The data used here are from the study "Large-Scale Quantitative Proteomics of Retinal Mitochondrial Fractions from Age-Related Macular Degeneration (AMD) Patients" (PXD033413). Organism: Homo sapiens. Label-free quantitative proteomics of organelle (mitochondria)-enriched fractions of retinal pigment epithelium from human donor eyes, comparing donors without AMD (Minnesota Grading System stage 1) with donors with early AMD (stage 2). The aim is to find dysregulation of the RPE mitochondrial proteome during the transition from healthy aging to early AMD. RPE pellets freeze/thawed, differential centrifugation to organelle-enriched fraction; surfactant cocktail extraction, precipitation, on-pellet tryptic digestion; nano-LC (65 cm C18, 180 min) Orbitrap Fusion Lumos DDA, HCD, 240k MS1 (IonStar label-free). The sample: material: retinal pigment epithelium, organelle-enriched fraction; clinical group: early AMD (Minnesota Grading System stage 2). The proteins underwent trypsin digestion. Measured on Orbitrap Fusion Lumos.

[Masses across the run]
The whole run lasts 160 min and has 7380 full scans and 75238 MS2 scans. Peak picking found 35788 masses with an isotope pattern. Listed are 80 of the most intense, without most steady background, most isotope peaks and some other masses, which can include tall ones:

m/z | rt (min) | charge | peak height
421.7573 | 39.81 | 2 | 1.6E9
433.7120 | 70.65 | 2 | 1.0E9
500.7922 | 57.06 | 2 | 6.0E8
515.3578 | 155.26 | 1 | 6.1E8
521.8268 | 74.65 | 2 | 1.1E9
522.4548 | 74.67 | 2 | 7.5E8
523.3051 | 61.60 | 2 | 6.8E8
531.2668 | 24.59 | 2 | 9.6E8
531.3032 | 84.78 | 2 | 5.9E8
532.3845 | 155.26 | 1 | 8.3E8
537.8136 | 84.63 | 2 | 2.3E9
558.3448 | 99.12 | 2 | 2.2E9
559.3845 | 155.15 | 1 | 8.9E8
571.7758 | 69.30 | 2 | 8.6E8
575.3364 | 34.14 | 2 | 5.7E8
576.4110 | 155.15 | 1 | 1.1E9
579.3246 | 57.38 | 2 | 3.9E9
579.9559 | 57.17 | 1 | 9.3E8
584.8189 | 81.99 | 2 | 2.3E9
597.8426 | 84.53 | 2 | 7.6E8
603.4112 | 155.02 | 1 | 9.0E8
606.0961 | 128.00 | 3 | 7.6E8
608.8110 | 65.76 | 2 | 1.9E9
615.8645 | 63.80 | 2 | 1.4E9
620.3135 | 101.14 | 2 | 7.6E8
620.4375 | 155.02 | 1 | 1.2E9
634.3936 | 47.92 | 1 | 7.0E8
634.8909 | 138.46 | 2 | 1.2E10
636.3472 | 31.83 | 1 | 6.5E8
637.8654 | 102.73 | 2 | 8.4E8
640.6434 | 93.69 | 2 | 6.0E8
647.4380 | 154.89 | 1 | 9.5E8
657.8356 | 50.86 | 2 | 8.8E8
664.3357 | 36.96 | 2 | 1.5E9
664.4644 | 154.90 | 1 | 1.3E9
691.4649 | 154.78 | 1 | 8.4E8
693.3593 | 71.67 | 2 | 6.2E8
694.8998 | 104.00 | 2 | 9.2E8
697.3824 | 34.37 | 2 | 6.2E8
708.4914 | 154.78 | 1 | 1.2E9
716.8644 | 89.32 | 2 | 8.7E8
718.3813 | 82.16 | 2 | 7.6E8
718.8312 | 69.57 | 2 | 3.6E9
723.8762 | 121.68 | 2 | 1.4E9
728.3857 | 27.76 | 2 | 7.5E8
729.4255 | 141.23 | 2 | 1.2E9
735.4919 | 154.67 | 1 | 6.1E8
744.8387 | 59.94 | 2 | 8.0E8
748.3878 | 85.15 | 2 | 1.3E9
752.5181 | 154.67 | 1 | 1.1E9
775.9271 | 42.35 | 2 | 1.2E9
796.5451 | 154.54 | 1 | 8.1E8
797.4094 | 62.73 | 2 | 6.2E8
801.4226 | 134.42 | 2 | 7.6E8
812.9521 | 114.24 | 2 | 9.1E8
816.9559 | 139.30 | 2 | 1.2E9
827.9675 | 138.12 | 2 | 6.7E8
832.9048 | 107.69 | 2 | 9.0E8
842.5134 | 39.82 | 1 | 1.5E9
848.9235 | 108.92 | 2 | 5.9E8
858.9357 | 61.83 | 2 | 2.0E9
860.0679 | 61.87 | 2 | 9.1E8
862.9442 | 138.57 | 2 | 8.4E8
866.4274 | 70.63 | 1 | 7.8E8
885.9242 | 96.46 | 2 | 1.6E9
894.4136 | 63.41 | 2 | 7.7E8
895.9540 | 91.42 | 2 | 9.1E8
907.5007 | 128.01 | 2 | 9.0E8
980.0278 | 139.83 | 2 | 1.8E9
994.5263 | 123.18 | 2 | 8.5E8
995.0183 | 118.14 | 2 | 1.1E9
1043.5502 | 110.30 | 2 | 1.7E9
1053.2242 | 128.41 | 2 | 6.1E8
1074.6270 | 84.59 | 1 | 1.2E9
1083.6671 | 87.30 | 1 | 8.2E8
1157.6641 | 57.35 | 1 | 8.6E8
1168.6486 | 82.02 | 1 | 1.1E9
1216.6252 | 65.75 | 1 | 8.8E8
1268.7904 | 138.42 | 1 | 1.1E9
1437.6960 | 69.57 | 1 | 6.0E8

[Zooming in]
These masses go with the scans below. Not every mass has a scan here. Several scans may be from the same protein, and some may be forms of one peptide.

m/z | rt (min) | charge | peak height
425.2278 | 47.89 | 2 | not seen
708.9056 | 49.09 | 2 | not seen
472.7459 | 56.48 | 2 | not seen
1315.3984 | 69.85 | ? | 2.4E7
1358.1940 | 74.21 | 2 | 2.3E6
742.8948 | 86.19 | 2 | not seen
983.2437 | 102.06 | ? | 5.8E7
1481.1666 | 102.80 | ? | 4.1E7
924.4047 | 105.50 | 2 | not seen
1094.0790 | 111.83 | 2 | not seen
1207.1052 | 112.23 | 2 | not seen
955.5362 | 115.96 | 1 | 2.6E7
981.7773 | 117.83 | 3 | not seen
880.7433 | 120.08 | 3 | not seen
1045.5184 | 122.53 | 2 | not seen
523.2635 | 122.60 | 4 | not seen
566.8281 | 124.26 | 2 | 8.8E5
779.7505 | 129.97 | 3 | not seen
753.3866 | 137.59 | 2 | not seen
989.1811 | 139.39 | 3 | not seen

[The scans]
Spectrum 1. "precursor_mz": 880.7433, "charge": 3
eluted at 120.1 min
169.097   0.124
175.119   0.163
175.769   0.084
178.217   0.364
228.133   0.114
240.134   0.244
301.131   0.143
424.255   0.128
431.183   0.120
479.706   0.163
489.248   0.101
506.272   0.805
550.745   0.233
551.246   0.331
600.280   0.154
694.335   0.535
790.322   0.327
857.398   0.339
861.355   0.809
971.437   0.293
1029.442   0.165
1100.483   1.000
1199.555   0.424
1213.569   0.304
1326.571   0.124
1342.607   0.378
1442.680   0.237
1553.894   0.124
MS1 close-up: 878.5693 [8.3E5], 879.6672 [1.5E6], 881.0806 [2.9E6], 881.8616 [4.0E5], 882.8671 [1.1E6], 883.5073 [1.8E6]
Likeliest peptide: HYMTEQAPAAVVELENYGMPFSR, probability 99%
Assignments: 169.097 (internal AP), 175.119 (y_1), 240.134 (internal APA), 301.131 (b_2), 431.183 (b_7^2), 479.706 (b_8^2), 489.248 (y_4-NH3), 506.272 (y_4), 550.745 (b_10^2), 600.280 (b_11^2), 694.335 (y_6), 790.322 (b_6), 857.398 (y_7), 861.355 (b_7), 971.437 (y_8), 1029.442 (b_9), 1100.483 (b_10), 1199.555 (b_11), 1213.569 (y_10), 1342.607 (y_11)

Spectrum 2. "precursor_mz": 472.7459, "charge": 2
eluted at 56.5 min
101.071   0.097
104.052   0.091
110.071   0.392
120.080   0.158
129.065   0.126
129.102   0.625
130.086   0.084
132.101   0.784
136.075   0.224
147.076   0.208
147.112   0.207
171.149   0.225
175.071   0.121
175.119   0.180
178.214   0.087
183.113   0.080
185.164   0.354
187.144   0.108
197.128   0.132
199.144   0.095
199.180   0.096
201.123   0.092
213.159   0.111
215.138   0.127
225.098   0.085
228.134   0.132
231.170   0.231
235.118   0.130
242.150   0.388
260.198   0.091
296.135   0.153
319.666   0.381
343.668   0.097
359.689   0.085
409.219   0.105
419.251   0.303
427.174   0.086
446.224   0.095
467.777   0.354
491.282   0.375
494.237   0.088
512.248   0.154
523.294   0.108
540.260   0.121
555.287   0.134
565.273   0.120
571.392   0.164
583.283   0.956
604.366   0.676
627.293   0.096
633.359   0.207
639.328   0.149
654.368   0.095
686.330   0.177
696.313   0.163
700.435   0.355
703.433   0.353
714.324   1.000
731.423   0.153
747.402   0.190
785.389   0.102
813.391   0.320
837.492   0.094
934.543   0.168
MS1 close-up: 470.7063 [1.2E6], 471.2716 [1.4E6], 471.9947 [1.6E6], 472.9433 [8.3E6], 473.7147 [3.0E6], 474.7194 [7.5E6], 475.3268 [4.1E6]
Likeliest peptide: SSLSHAMVI, probability 98%
Assignments: 104.052 (imm(M)), 110.071 (imm(H)), 132.101 (y_1), 147.076 (a_2), 175.071 (b_2), 213.159 (y_2-H2O), 231.170 (y_2), 296.135 (internal SHA), 409.219 (internal LSHA), 427.174 (internal SHAM), 494.237 (b_5-H2O), 512.248 (b_5), 555.287 (a_6), 565.273 (b_6-H2O), 583.283 (b_6), 639.328 (y_6-H2O), 686.330 (a_7), 696.313 (b_7-H2O), 714.324 (b_7), 813.391 (b_8)

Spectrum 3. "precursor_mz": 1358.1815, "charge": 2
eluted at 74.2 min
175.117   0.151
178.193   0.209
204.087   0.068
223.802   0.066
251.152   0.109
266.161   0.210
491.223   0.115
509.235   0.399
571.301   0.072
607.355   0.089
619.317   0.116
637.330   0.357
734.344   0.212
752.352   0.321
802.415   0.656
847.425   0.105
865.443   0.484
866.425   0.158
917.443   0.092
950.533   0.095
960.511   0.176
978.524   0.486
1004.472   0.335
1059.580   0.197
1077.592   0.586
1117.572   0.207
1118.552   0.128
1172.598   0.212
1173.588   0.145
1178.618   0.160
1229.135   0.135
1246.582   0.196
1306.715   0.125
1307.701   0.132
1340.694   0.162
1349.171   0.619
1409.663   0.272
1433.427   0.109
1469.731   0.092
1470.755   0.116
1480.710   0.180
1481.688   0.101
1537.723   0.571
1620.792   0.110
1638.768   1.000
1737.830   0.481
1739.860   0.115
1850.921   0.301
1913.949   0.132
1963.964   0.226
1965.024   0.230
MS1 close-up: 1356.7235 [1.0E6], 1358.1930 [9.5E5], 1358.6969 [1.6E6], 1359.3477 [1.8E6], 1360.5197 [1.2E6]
Likeliest peptide: EEIHKDLLVTGAYEISDQSGGAGGLR, probability 99%
Assignments: 175.117 (y_1), 251.152 (internal IH), 266.161 (internal HK), 491.223 (b_4-H2O), 509.235 (b_4), 619.317 (b_5-H2O), 637.330 (b_5), 734.344 (b_6-H2O), 752.352 (b_6), 802.415 (y_9), 847.425 (b_7-H2O), 865.443 (b_7), 917.443 (y_10), 950.533 (a_8), 960.511 (b_8-H2O), 978.524 (b_8), 1004.472 (y_11), 1059.580 (b_9-H2O), 1077.592 (b_9), 1172.598 (y_23^2), 1229.135 (y_24^2), 1349.171 (precursor-H2O^2), 1409.663 (y_14), 1480.710 (y_15), 1537.723 (y_16), 1638.768 (y_17), 1737.830 (y_18), 1850.921 (y_19), 1913.949 (b_17)

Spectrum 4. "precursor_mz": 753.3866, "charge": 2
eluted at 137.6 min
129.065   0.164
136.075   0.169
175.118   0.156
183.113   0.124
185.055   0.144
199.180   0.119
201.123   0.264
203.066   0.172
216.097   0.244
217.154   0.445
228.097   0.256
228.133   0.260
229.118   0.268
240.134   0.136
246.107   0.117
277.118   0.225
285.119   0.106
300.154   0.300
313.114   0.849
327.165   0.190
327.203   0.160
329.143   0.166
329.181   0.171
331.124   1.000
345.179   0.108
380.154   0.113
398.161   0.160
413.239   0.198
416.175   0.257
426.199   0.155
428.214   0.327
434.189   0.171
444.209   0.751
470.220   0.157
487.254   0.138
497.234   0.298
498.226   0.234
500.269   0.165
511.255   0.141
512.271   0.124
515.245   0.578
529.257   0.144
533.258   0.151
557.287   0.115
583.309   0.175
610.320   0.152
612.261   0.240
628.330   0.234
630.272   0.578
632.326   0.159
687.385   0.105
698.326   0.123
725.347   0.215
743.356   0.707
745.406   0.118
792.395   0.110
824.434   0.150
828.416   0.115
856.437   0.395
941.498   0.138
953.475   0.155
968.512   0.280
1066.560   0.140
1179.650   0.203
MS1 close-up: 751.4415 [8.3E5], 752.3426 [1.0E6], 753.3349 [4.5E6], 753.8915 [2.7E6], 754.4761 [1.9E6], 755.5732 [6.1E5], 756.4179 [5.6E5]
Likeliest peptide: DSQIADILSTSGTVV, probability 99%
Assignments: 183.113 (internal LS-H2O), 185.055 (b_2-H2O), 201.123 (internal LS), 203.066 (b_2), 216.097 (internal SQ), 217.154 (y_2), 228.097 (internal TSG-H2O), 229.118 (internal DI), 246.107 (internal TSG), 300.154 (internal IAD), 313.114 (b_3-H2O), 329.181 (internal SQI), 331.124 (b_3), 345.179 (internal SGTV), 413.239 (internal IADI), 426.199 (b_4-H2O), 428.214 (internal QIAD), 444.209 (b_4), 497.234 (b_5-H2O), 515.245 (b_5), 612.261 (b_6-H2O), 630.272 (b_6), 632.326 (y_7-H2O), 725.347 (b_7-H2O), 743.356 (b_7), 745.406 (y_8-H2O), 856.437 (b_8)

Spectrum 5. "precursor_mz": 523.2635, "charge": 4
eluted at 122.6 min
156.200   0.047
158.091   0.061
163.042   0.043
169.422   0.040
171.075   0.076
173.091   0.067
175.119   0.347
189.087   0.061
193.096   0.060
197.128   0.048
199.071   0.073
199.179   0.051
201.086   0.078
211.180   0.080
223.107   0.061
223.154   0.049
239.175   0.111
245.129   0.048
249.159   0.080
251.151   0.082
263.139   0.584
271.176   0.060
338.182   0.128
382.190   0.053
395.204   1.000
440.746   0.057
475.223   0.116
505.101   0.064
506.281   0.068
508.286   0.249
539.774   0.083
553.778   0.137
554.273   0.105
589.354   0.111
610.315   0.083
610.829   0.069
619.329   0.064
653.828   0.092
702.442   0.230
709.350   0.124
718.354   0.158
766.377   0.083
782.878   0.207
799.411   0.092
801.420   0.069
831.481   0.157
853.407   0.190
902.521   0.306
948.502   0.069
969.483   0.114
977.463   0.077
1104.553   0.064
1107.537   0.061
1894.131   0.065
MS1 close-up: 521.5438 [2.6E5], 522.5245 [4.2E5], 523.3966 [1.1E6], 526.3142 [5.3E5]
Likeliest peptide: ESYILHMIHLSEELGYR, probability 90%
Assignments: 158.091 (y_1-NH3), 175.119 (y_1), 189.087 (a_2), 199.071 (b_2-H2O), 223.154 (internal LH-CO), 251.151 (internal LH), 338.182 (y_2), 382.190 (internal LHM), 395.204 (y_3), 475.223 (b_4-H2O), 508.286 (y_4), 553.778 (b_9-H2O^2), 610.315 (b_10-H2O^2), 619.329 (b_10^2), 653.828 (b_11-H2O^2), 718.354 (b_12-H2O^2), 766.377 (y_6), 782.878 (b_13-H2O^2), 799.411 (y_13^2), 853.407 (y_7), 969.483 (b_8-H2O)

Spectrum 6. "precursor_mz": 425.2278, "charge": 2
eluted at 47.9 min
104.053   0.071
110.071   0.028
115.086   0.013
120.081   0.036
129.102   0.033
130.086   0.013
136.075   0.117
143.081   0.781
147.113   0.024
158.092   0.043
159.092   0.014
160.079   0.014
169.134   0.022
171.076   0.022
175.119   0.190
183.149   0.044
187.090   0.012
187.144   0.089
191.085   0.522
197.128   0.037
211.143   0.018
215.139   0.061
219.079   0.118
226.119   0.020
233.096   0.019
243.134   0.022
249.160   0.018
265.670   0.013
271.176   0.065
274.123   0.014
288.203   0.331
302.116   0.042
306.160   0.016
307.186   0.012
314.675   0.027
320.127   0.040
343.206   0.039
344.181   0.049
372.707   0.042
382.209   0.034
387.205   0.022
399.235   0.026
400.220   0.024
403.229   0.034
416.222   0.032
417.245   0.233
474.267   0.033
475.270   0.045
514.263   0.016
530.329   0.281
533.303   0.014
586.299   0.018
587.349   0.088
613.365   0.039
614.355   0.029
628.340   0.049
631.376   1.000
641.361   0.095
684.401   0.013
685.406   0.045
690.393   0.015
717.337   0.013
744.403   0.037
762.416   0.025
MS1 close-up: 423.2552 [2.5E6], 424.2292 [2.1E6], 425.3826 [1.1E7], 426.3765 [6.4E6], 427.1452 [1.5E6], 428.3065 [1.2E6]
Likeliest peptide: SMTLEIR, probability 99%
Assignments: 104.053 (imm(M)), 158.092 (y_1-NH3), 175.119 (y_1), 187.144 (internal TL-CO), 191.085 (a_2), 197.128 (internal TL-H2O), 215.139 (internal TL), 219.079 (b_2), 233.096 (internal MT), 243.134 (internal LE), 265.670 (y_4^2), 271.176 (y_2-NH3), 288.203 (y_2), 302.116 (b_3-H2O), 307.186 (y_5-H2O^2), 320.127 (b_3), 344.181 (internal TLE), 372.707 (y_6-H2O^2), 399.235 (y_3-H2O), 400.220 (y_3-NH3), 416.222 (precursor-H2O^2), 417.245 (y_3), 530.329 (y_4), 613.365 (y_5-H2O), 614.355 (y_5-NH3), 631.376 (y_5), 744.403 (y_6-H2O), 762.416 (y_6)

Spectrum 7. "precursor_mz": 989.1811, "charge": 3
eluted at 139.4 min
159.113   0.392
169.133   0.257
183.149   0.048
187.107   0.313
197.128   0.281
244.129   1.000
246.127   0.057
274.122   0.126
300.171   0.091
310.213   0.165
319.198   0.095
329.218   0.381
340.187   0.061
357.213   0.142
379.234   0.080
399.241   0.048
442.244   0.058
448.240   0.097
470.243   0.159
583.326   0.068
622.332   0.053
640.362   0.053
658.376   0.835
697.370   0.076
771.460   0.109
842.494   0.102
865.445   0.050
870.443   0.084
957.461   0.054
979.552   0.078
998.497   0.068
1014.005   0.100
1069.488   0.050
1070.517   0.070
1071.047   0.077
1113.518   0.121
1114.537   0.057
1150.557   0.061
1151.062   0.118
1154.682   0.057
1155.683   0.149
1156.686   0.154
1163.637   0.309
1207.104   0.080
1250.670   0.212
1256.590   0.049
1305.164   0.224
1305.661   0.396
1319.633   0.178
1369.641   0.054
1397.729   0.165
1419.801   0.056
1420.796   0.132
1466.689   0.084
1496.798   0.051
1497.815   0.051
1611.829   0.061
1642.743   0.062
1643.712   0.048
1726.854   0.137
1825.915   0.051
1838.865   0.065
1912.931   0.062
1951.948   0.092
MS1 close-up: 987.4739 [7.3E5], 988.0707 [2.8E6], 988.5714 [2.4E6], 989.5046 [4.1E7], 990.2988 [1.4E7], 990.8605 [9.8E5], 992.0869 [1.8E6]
Likeliest peptide: SVGIPVLC(cam)LNSVDDVFSPSHAIPIETAK, probability 99%
Assignments: 159.113 (a_2), 169.133 (internal PV-CO), 187.107 (b_2), 197.128 (internal PV), 244.129 (b_3), 246.127 (internal LC(cam)-CO), 274.122 (internal LC(cam)), 310.213 (internal IPV), 319.198 (y_3), 329.218 (a_4), 340.187 (internal PIE), 357.213 (b_4), 448.240 (y_4), 470.243 (internal PVLC(cam)), 583.326 (internal PVLC(cam)L), 640.362 (y_6-H2O), 658.376 (y_6), 697.370 (internal PVLC(cam)LN), 771.460 (y_7), 842.494 (y_8), 979.552 (y_9), 1014.005 (y_19^2), 1150.557 (y_21^2), 1151.062 (y_21^2+i), 1163.637 (y_11), 1207.104 (y_22^2), 1250.670 (y_12), 1305.164 (y_24^2), 1305.661 (y_24^2+i), 1397.729 (y_13), 1496.798 (y_14), 1611.829 (y_15), 1726.854 (y_16), 1825.915 (y_17)

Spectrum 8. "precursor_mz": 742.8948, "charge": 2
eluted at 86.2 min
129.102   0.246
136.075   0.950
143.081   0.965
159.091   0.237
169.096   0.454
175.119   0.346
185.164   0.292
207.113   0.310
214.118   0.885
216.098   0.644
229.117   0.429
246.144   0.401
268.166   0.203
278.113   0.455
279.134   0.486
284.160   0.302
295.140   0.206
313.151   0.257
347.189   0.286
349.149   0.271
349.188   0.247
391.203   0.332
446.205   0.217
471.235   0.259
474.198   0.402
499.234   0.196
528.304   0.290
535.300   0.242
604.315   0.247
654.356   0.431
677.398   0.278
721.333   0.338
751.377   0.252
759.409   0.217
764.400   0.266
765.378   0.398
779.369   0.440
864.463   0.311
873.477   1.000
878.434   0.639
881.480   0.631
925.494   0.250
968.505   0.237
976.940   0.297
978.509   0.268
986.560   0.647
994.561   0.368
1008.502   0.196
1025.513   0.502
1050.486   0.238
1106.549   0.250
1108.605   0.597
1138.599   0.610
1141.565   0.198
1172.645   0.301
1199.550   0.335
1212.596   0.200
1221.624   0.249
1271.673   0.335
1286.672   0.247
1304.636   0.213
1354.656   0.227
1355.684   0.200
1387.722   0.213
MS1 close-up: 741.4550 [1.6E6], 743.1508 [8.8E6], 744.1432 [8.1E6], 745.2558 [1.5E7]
Likeliest peptide: no reliable match

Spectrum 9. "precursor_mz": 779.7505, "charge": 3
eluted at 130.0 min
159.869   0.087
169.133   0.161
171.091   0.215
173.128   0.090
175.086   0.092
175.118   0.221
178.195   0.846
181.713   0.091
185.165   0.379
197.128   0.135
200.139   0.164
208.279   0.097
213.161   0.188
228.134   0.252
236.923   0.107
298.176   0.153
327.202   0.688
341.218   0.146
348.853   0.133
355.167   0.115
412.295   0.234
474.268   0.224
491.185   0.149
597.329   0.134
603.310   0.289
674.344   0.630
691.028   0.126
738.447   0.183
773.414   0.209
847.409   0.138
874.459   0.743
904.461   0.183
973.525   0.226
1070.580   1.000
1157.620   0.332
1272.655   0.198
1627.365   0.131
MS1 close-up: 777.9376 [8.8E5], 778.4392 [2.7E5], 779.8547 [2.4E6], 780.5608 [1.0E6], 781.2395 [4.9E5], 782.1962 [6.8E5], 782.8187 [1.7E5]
Likeliest peptide: VINIINAAQENSPVTVAEALDR, probability 99%
Assignments: 169.133 (internal PV-CO), 175.118 (y_1), 185.165 (a_2), 197.128 (internal PV), 200.139 (internal IN-CO), 213.161 (b_2), 228.134 (internal IN), 298.176 (internal PVT), 327.202 (b_3), 341.218 (internal INI), 474.268 (y_4), 603.310 (y_5), 674.344 (y_6), 738.447 (b_7), 773.414 (y_7), 874.459 (y_8), 973.525 (y_9), 1070.580 (y_10), 1157.620 (y_11)

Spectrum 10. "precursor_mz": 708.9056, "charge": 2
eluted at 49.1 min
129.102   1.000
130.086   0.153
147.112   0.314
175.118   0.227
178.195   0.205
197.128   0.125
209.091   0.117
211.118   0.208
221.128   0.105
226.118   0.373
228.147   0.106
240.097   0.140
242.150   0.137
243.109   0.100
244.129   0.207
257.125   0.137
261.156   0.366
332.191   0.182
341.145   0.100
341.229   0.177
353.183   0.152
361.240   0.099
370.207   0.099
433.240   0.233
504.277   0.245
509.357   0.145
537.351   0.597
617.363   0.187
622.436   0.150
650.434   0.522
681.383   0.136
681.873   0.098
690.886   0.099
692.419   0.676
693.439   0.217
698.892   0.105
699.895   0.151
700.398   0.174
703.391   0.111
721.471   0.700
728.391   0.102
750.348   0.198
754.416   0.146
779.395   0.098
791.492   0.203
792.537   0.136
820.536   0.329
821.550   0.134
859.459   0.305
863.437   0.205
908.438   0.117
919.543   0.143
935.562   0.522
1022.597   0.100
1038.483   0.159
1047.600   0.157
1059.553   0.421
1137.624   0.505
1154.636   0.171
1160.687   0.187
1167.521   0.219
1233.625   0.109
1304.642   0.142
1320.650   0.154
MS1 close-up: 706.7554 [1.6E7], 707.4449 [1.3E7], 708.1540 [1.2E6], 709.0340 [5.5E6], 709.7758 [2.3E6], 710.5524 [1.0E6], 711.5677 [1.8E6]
Likeliest peptide: QQLQQVPGLLHR, probability 99%
Assignments: 175.118 (y_1), 240.097 (b_2-NH3), 257.125 (b_2), 353.183 (b_3-NH3), 370.207 (b_3), 692.419 (y_6), 699.895 (precursor-H2O^2), 700.398 (precursor-NH3^2), 791.492 (y_7), 919.543 (y_8), 1047.600 (y_9), 1160.687 (y_10)
Another precursor seems to contribute: ARIPVIAVDSDKNQLATANK, 3+, precursor 708.73. Ions: 147.112 (y_1), 228.147 (b_2), 261.156 (y_2), 332.191 (y_3), 341.229 (b_3), 433.240 (y_4), 504.277 (y_5), 537.351 (b_5), 617.363 (y_6), 650.434 (b_6), 721.471 (b_7), 820.536 (b_8), 859.459 (y_8), 935.562 (b_9), 1022.597 (b_10), 1137.624 (b_11), 1304.642 (y_12)

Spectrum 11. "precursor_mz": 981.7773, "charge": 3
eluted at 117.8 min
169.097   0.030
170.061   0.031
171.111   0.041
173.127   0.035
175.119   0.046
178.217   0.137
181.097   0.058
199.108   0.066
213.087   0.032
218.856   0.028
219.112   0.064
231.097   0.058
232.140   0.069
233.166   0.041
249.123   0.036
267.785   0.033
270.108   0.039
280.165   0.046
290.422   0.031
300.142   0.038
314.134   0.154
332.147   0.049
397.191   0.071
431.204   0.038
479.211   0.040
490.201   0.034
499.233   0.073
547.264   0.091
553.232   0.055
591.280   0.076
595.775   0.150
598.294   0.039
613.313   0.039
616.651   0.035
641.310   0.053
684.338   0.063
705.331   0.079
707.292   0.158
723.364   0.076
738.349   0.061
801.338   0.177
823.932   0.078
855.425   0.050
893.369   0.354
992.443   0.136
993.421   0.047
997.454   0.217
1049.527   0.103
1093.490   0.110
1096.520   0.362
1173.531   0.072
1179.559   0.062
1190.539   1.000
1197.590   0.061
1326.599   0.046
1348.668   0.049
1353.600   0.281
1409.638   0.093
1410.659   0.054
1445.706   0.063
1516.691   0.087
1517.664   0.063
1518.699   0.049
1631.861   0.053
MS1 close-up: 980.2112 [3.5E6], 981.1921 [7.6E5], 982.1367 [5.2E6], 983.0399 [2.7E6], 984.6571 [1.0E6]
Likeliest peptide: FLQDHC(cam)PVVTETYYPTVWC(cam)WEGR, probability 99%
Assignments: 175.119 (y_1), 181.097 (y_3^2), 199.108 (internal PT), 213.087 (internal TE-H2O), 231.097 (internal TE), 232.140 (y_2), 233.166 (a_2), 314.134 (internal TET-H2O), 332.147 (internal TET), 499.233 (b_8^2), 547.264 (y_4), 595.775 (y_9^2), 613.313 (a_5), 641.310 (b_5), 705.331 (b_12-H2O^2), 707.292 (y_5), 801.338 (b_6), 893.369 (y_6), 992.443 (y_7), 997.454 (b_8), 1093.490 (y_8), 1096.520 (b_9), 1173.531 (y_9-NH3), 1179.559 (b_10-H2O), 1190.539 (y_9), 1197.590 (b_10), 1326.599 (b_11), 1353.600 (y_10), 1409.638 (b_12-H2O), 1410.659 (b_12-NH3), 1516.691 (y_11)

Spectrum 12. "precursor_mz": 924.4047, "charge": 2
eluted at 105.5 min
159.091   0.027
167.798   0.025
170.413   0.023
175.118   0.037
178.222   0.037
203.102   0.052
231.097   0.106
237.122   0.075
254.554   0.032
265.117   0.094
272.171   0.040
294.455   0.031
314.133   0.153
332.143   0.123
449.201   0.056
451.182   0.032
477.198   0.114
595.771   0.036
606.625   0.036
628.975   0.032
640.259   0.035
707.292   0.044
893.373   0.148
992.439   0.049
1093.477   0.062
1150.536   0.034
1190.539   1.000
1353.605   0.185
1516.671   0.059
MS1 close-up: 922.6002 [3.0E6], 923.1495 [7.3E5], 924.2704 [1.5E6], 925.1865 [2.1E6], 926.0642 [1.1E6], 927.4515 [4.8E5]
Relative to scan 11, this peptide measures about 1095.52 Da lighter. The peaks in common include scan 11's y_5, y_6, y_7, y_8, y_9, y_9^2, y_10 and y_11.
Likeliest peptide: TETYYPTVWC(cam)WEGR, probability 99%
Assignments: 159.091 (imm(W)), 175.118 (y_1), 203.102 (a_2), 231.097 (b_2), 237.122 (internal TY-CO), 265.117 (internal TY), 314.133 (b_3-H2O), 332.143 (b_3), 477.198 (b_4-H2O), 595.771 (y_9^2), 640.259 (b_5-H2O), 707.292 (y_5), 893.373 (y_6), 992.439 (y_7), 1093.477 (y_8), 1190.539 (y_9), 1353.605 (y_10), 1516.671 (y_11)

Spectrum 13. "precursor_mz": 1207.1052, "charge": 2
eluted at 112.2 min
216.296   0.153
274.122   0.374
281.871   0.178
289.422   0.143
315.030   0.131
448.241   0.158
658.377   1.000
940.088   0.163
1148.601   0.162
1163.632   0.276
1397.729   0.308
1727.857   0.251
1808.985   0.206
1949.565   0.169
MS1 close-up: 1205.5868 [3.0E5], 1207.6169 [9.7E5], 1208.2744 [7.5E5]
Compared with scan 7, the neutral mass is about 552.33 Da lighter. The peaks in common include scan 7's y_4, y_6, y_11 and y_13.
Likeliest peptide: LC(cam)LNSVDDVFSPSHAIPIETAK, probability 60%
Assignments: 274.122 (b_2), 448.241 (y_4), 658.377 (y_6), 1163.632 (y_11), 1397.729 (y_13)

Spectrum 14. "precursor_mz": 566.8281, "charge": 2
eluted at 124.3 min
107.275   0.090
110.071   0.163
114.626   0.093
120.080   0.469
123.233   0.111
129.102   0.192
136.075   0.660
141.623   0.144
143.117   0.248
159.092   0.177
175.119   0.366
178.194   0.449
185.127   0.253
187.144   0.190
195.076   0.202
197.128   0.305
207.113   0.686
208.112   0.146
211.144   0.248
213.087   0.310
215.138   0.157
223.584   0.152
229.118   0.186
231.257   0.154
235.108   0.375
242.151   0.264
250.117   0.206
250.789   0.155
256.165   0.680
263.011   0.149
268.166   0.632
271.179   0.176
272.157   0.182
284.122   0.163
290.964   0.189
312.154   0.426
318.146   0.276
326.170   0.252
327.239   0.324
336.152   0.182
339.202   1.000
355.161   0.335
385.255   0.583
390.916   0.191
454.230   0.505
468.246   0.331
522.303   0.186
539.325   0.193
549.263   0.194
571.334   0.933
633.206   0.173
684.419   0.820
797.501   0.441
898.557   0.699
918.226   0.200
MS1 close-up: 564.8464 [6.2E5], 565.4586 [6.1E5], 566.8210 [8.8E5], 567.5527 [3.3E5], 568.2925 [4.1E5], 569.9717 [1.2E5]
Likeliest peptide: AYTLLWPLR, probability 99%
Assignments: 136.075 (imm(Y)), 159.092 (imm(W)), 175.119 (y_1), 207.113 (a_2), 235.108 (b_2), 271.179 (y_2-NH3), 318.146 (b_3-H2O), 336.152 (b_3), 385.255 (y_3), 522.303 (y_8-H2O^2), 571.334 (y_4), 684.419 (y_5), 797.501 (y_6), 898.557 (y_7)

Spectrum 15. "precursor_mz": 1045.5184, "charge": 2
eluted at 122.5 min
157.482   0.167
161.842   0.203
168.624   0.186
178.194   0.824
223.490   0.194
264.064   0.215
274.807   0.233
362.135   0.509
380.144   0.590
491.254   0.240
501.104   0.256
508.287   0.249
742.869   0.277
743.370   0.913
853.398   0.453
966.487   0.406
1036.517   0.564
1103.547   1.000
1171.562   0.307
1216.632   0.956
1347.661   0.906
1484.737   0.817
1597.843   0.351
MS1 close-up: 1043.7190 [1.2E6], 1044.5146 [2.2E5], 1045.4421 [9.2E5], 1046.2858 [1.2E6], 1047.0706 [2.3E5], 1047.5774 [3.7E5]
Likeliest peptide: ESYILHMIHLSEELGYR, probability 99%
Assignments: 362.135 (b_3-H2O), 380.144 (b_3), 491.254 (y_4-NH3), 508.287 (y_4), 742.869 (y_12^2), 743.370 (b_6), 853.398 (y_7), 966.487 (y_8), 1036.517 (precursor-H2O^2), 1103.547 (y_9), 1216.632 (y_10), 1347.661 (y_11), 1484.737 (y_12)

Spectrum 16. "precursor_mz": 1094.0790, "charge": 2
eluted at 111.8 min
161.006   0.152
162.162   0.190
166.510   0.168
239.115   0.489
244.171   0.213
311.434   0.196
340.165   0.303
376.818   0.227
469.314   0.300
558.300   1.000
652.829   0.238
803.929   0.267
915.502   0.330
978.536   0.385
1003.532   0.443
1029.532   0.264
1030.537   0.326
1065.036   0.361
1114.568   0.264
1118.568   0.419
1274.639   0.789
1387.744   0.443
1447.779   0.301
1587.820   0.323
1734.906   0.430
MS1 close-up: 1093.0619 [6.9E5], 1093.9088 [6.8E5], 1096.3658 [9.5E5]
Likeliest peptide: THTIFSLLGVDHAYVTSIGR, probability 90%
Assignments: 239.115 (b_2), 340.165 (b_3), 915.502 (y_17-H2O^2), 1003.532 (y_9), 1118.568 (y_10), 1274.639 (y_12), 1387.744 (y_13), 1587.820 (y_15), 1734.906 (y_16)

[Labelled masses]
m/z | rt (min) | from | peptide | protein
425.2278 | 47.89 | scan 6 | SMTLEIR | SDHA
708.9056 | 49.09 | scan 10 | QQLQQVPGLLHR | TTLL12
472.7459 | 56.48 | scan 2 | SSLSHAMVI | SAMM50
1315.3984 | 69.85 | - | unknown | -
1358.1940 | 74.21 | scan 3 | EEIHKDLLVTGAYEISDQSGGAGGLR | TMED10
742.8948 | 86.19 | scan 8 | unknown | -
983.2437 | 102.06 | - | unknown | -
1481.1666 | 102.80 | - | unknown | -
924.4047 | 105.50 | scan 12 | TETYYPTVWC(cam)WEGR | ABHD3
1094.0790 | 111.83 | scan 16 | THTIFSLLGVDHAYVTSIGR | CLCN2
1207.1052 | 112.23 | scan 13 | LC(cam)LNSVDDVFSPSHAIPIETAK (uncertain) | ABHD3, if the peptide is right
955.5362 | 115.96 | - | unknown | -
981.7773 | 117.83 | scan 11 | FLQDHC(cam)PVVTETYYPTVWC(cam)WEGR | ABHD3
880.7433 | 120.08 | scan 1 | HYMTEQAPAAVVELENYGMPFSR | SDHA
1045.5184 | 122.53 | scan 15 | ESYILHMIHLSEELGYR | ABHD3
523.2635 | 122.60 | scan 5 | ESYILHMIHLSEELGYR | ABHD3
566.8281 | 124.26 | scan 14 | AYTLLWPLR | TTLL12
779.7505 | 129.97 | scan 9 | VINIINAAQENSPVTVAEALDR | PDE8B
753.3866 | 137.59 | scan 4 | DSQIADILSTSGTVV | SDCBP
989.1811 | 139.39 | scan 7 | SVGIPVLC(cam)LNSVDDVFSPSHAIPIETAK | ABHD3

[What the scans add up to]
- Scans 1 and 6: 2 peptides of Succinate dehydrogenase [ubiquinone] flavoprotein subunit, mitochondrial (SDHA, P31040). These scans cover residues 140-162 and 346-352 of its 664 residues.
- Scans 5, 7, 11, 12 and 15: 4 peptides of Phospholipase ABHD3 (ABHD3, Q8WU67). These scans cover residues 68-90, 154-170 and 333-360 of its 409 residues. Scan 13 may belong here too.
- Scans 10 and 14: 2 peptides of Tubulin--tyrosine ligase-like protein 12 (TTLL12, Q14166). These scans cover residues 133-144 and 222-230 of its 644 residues.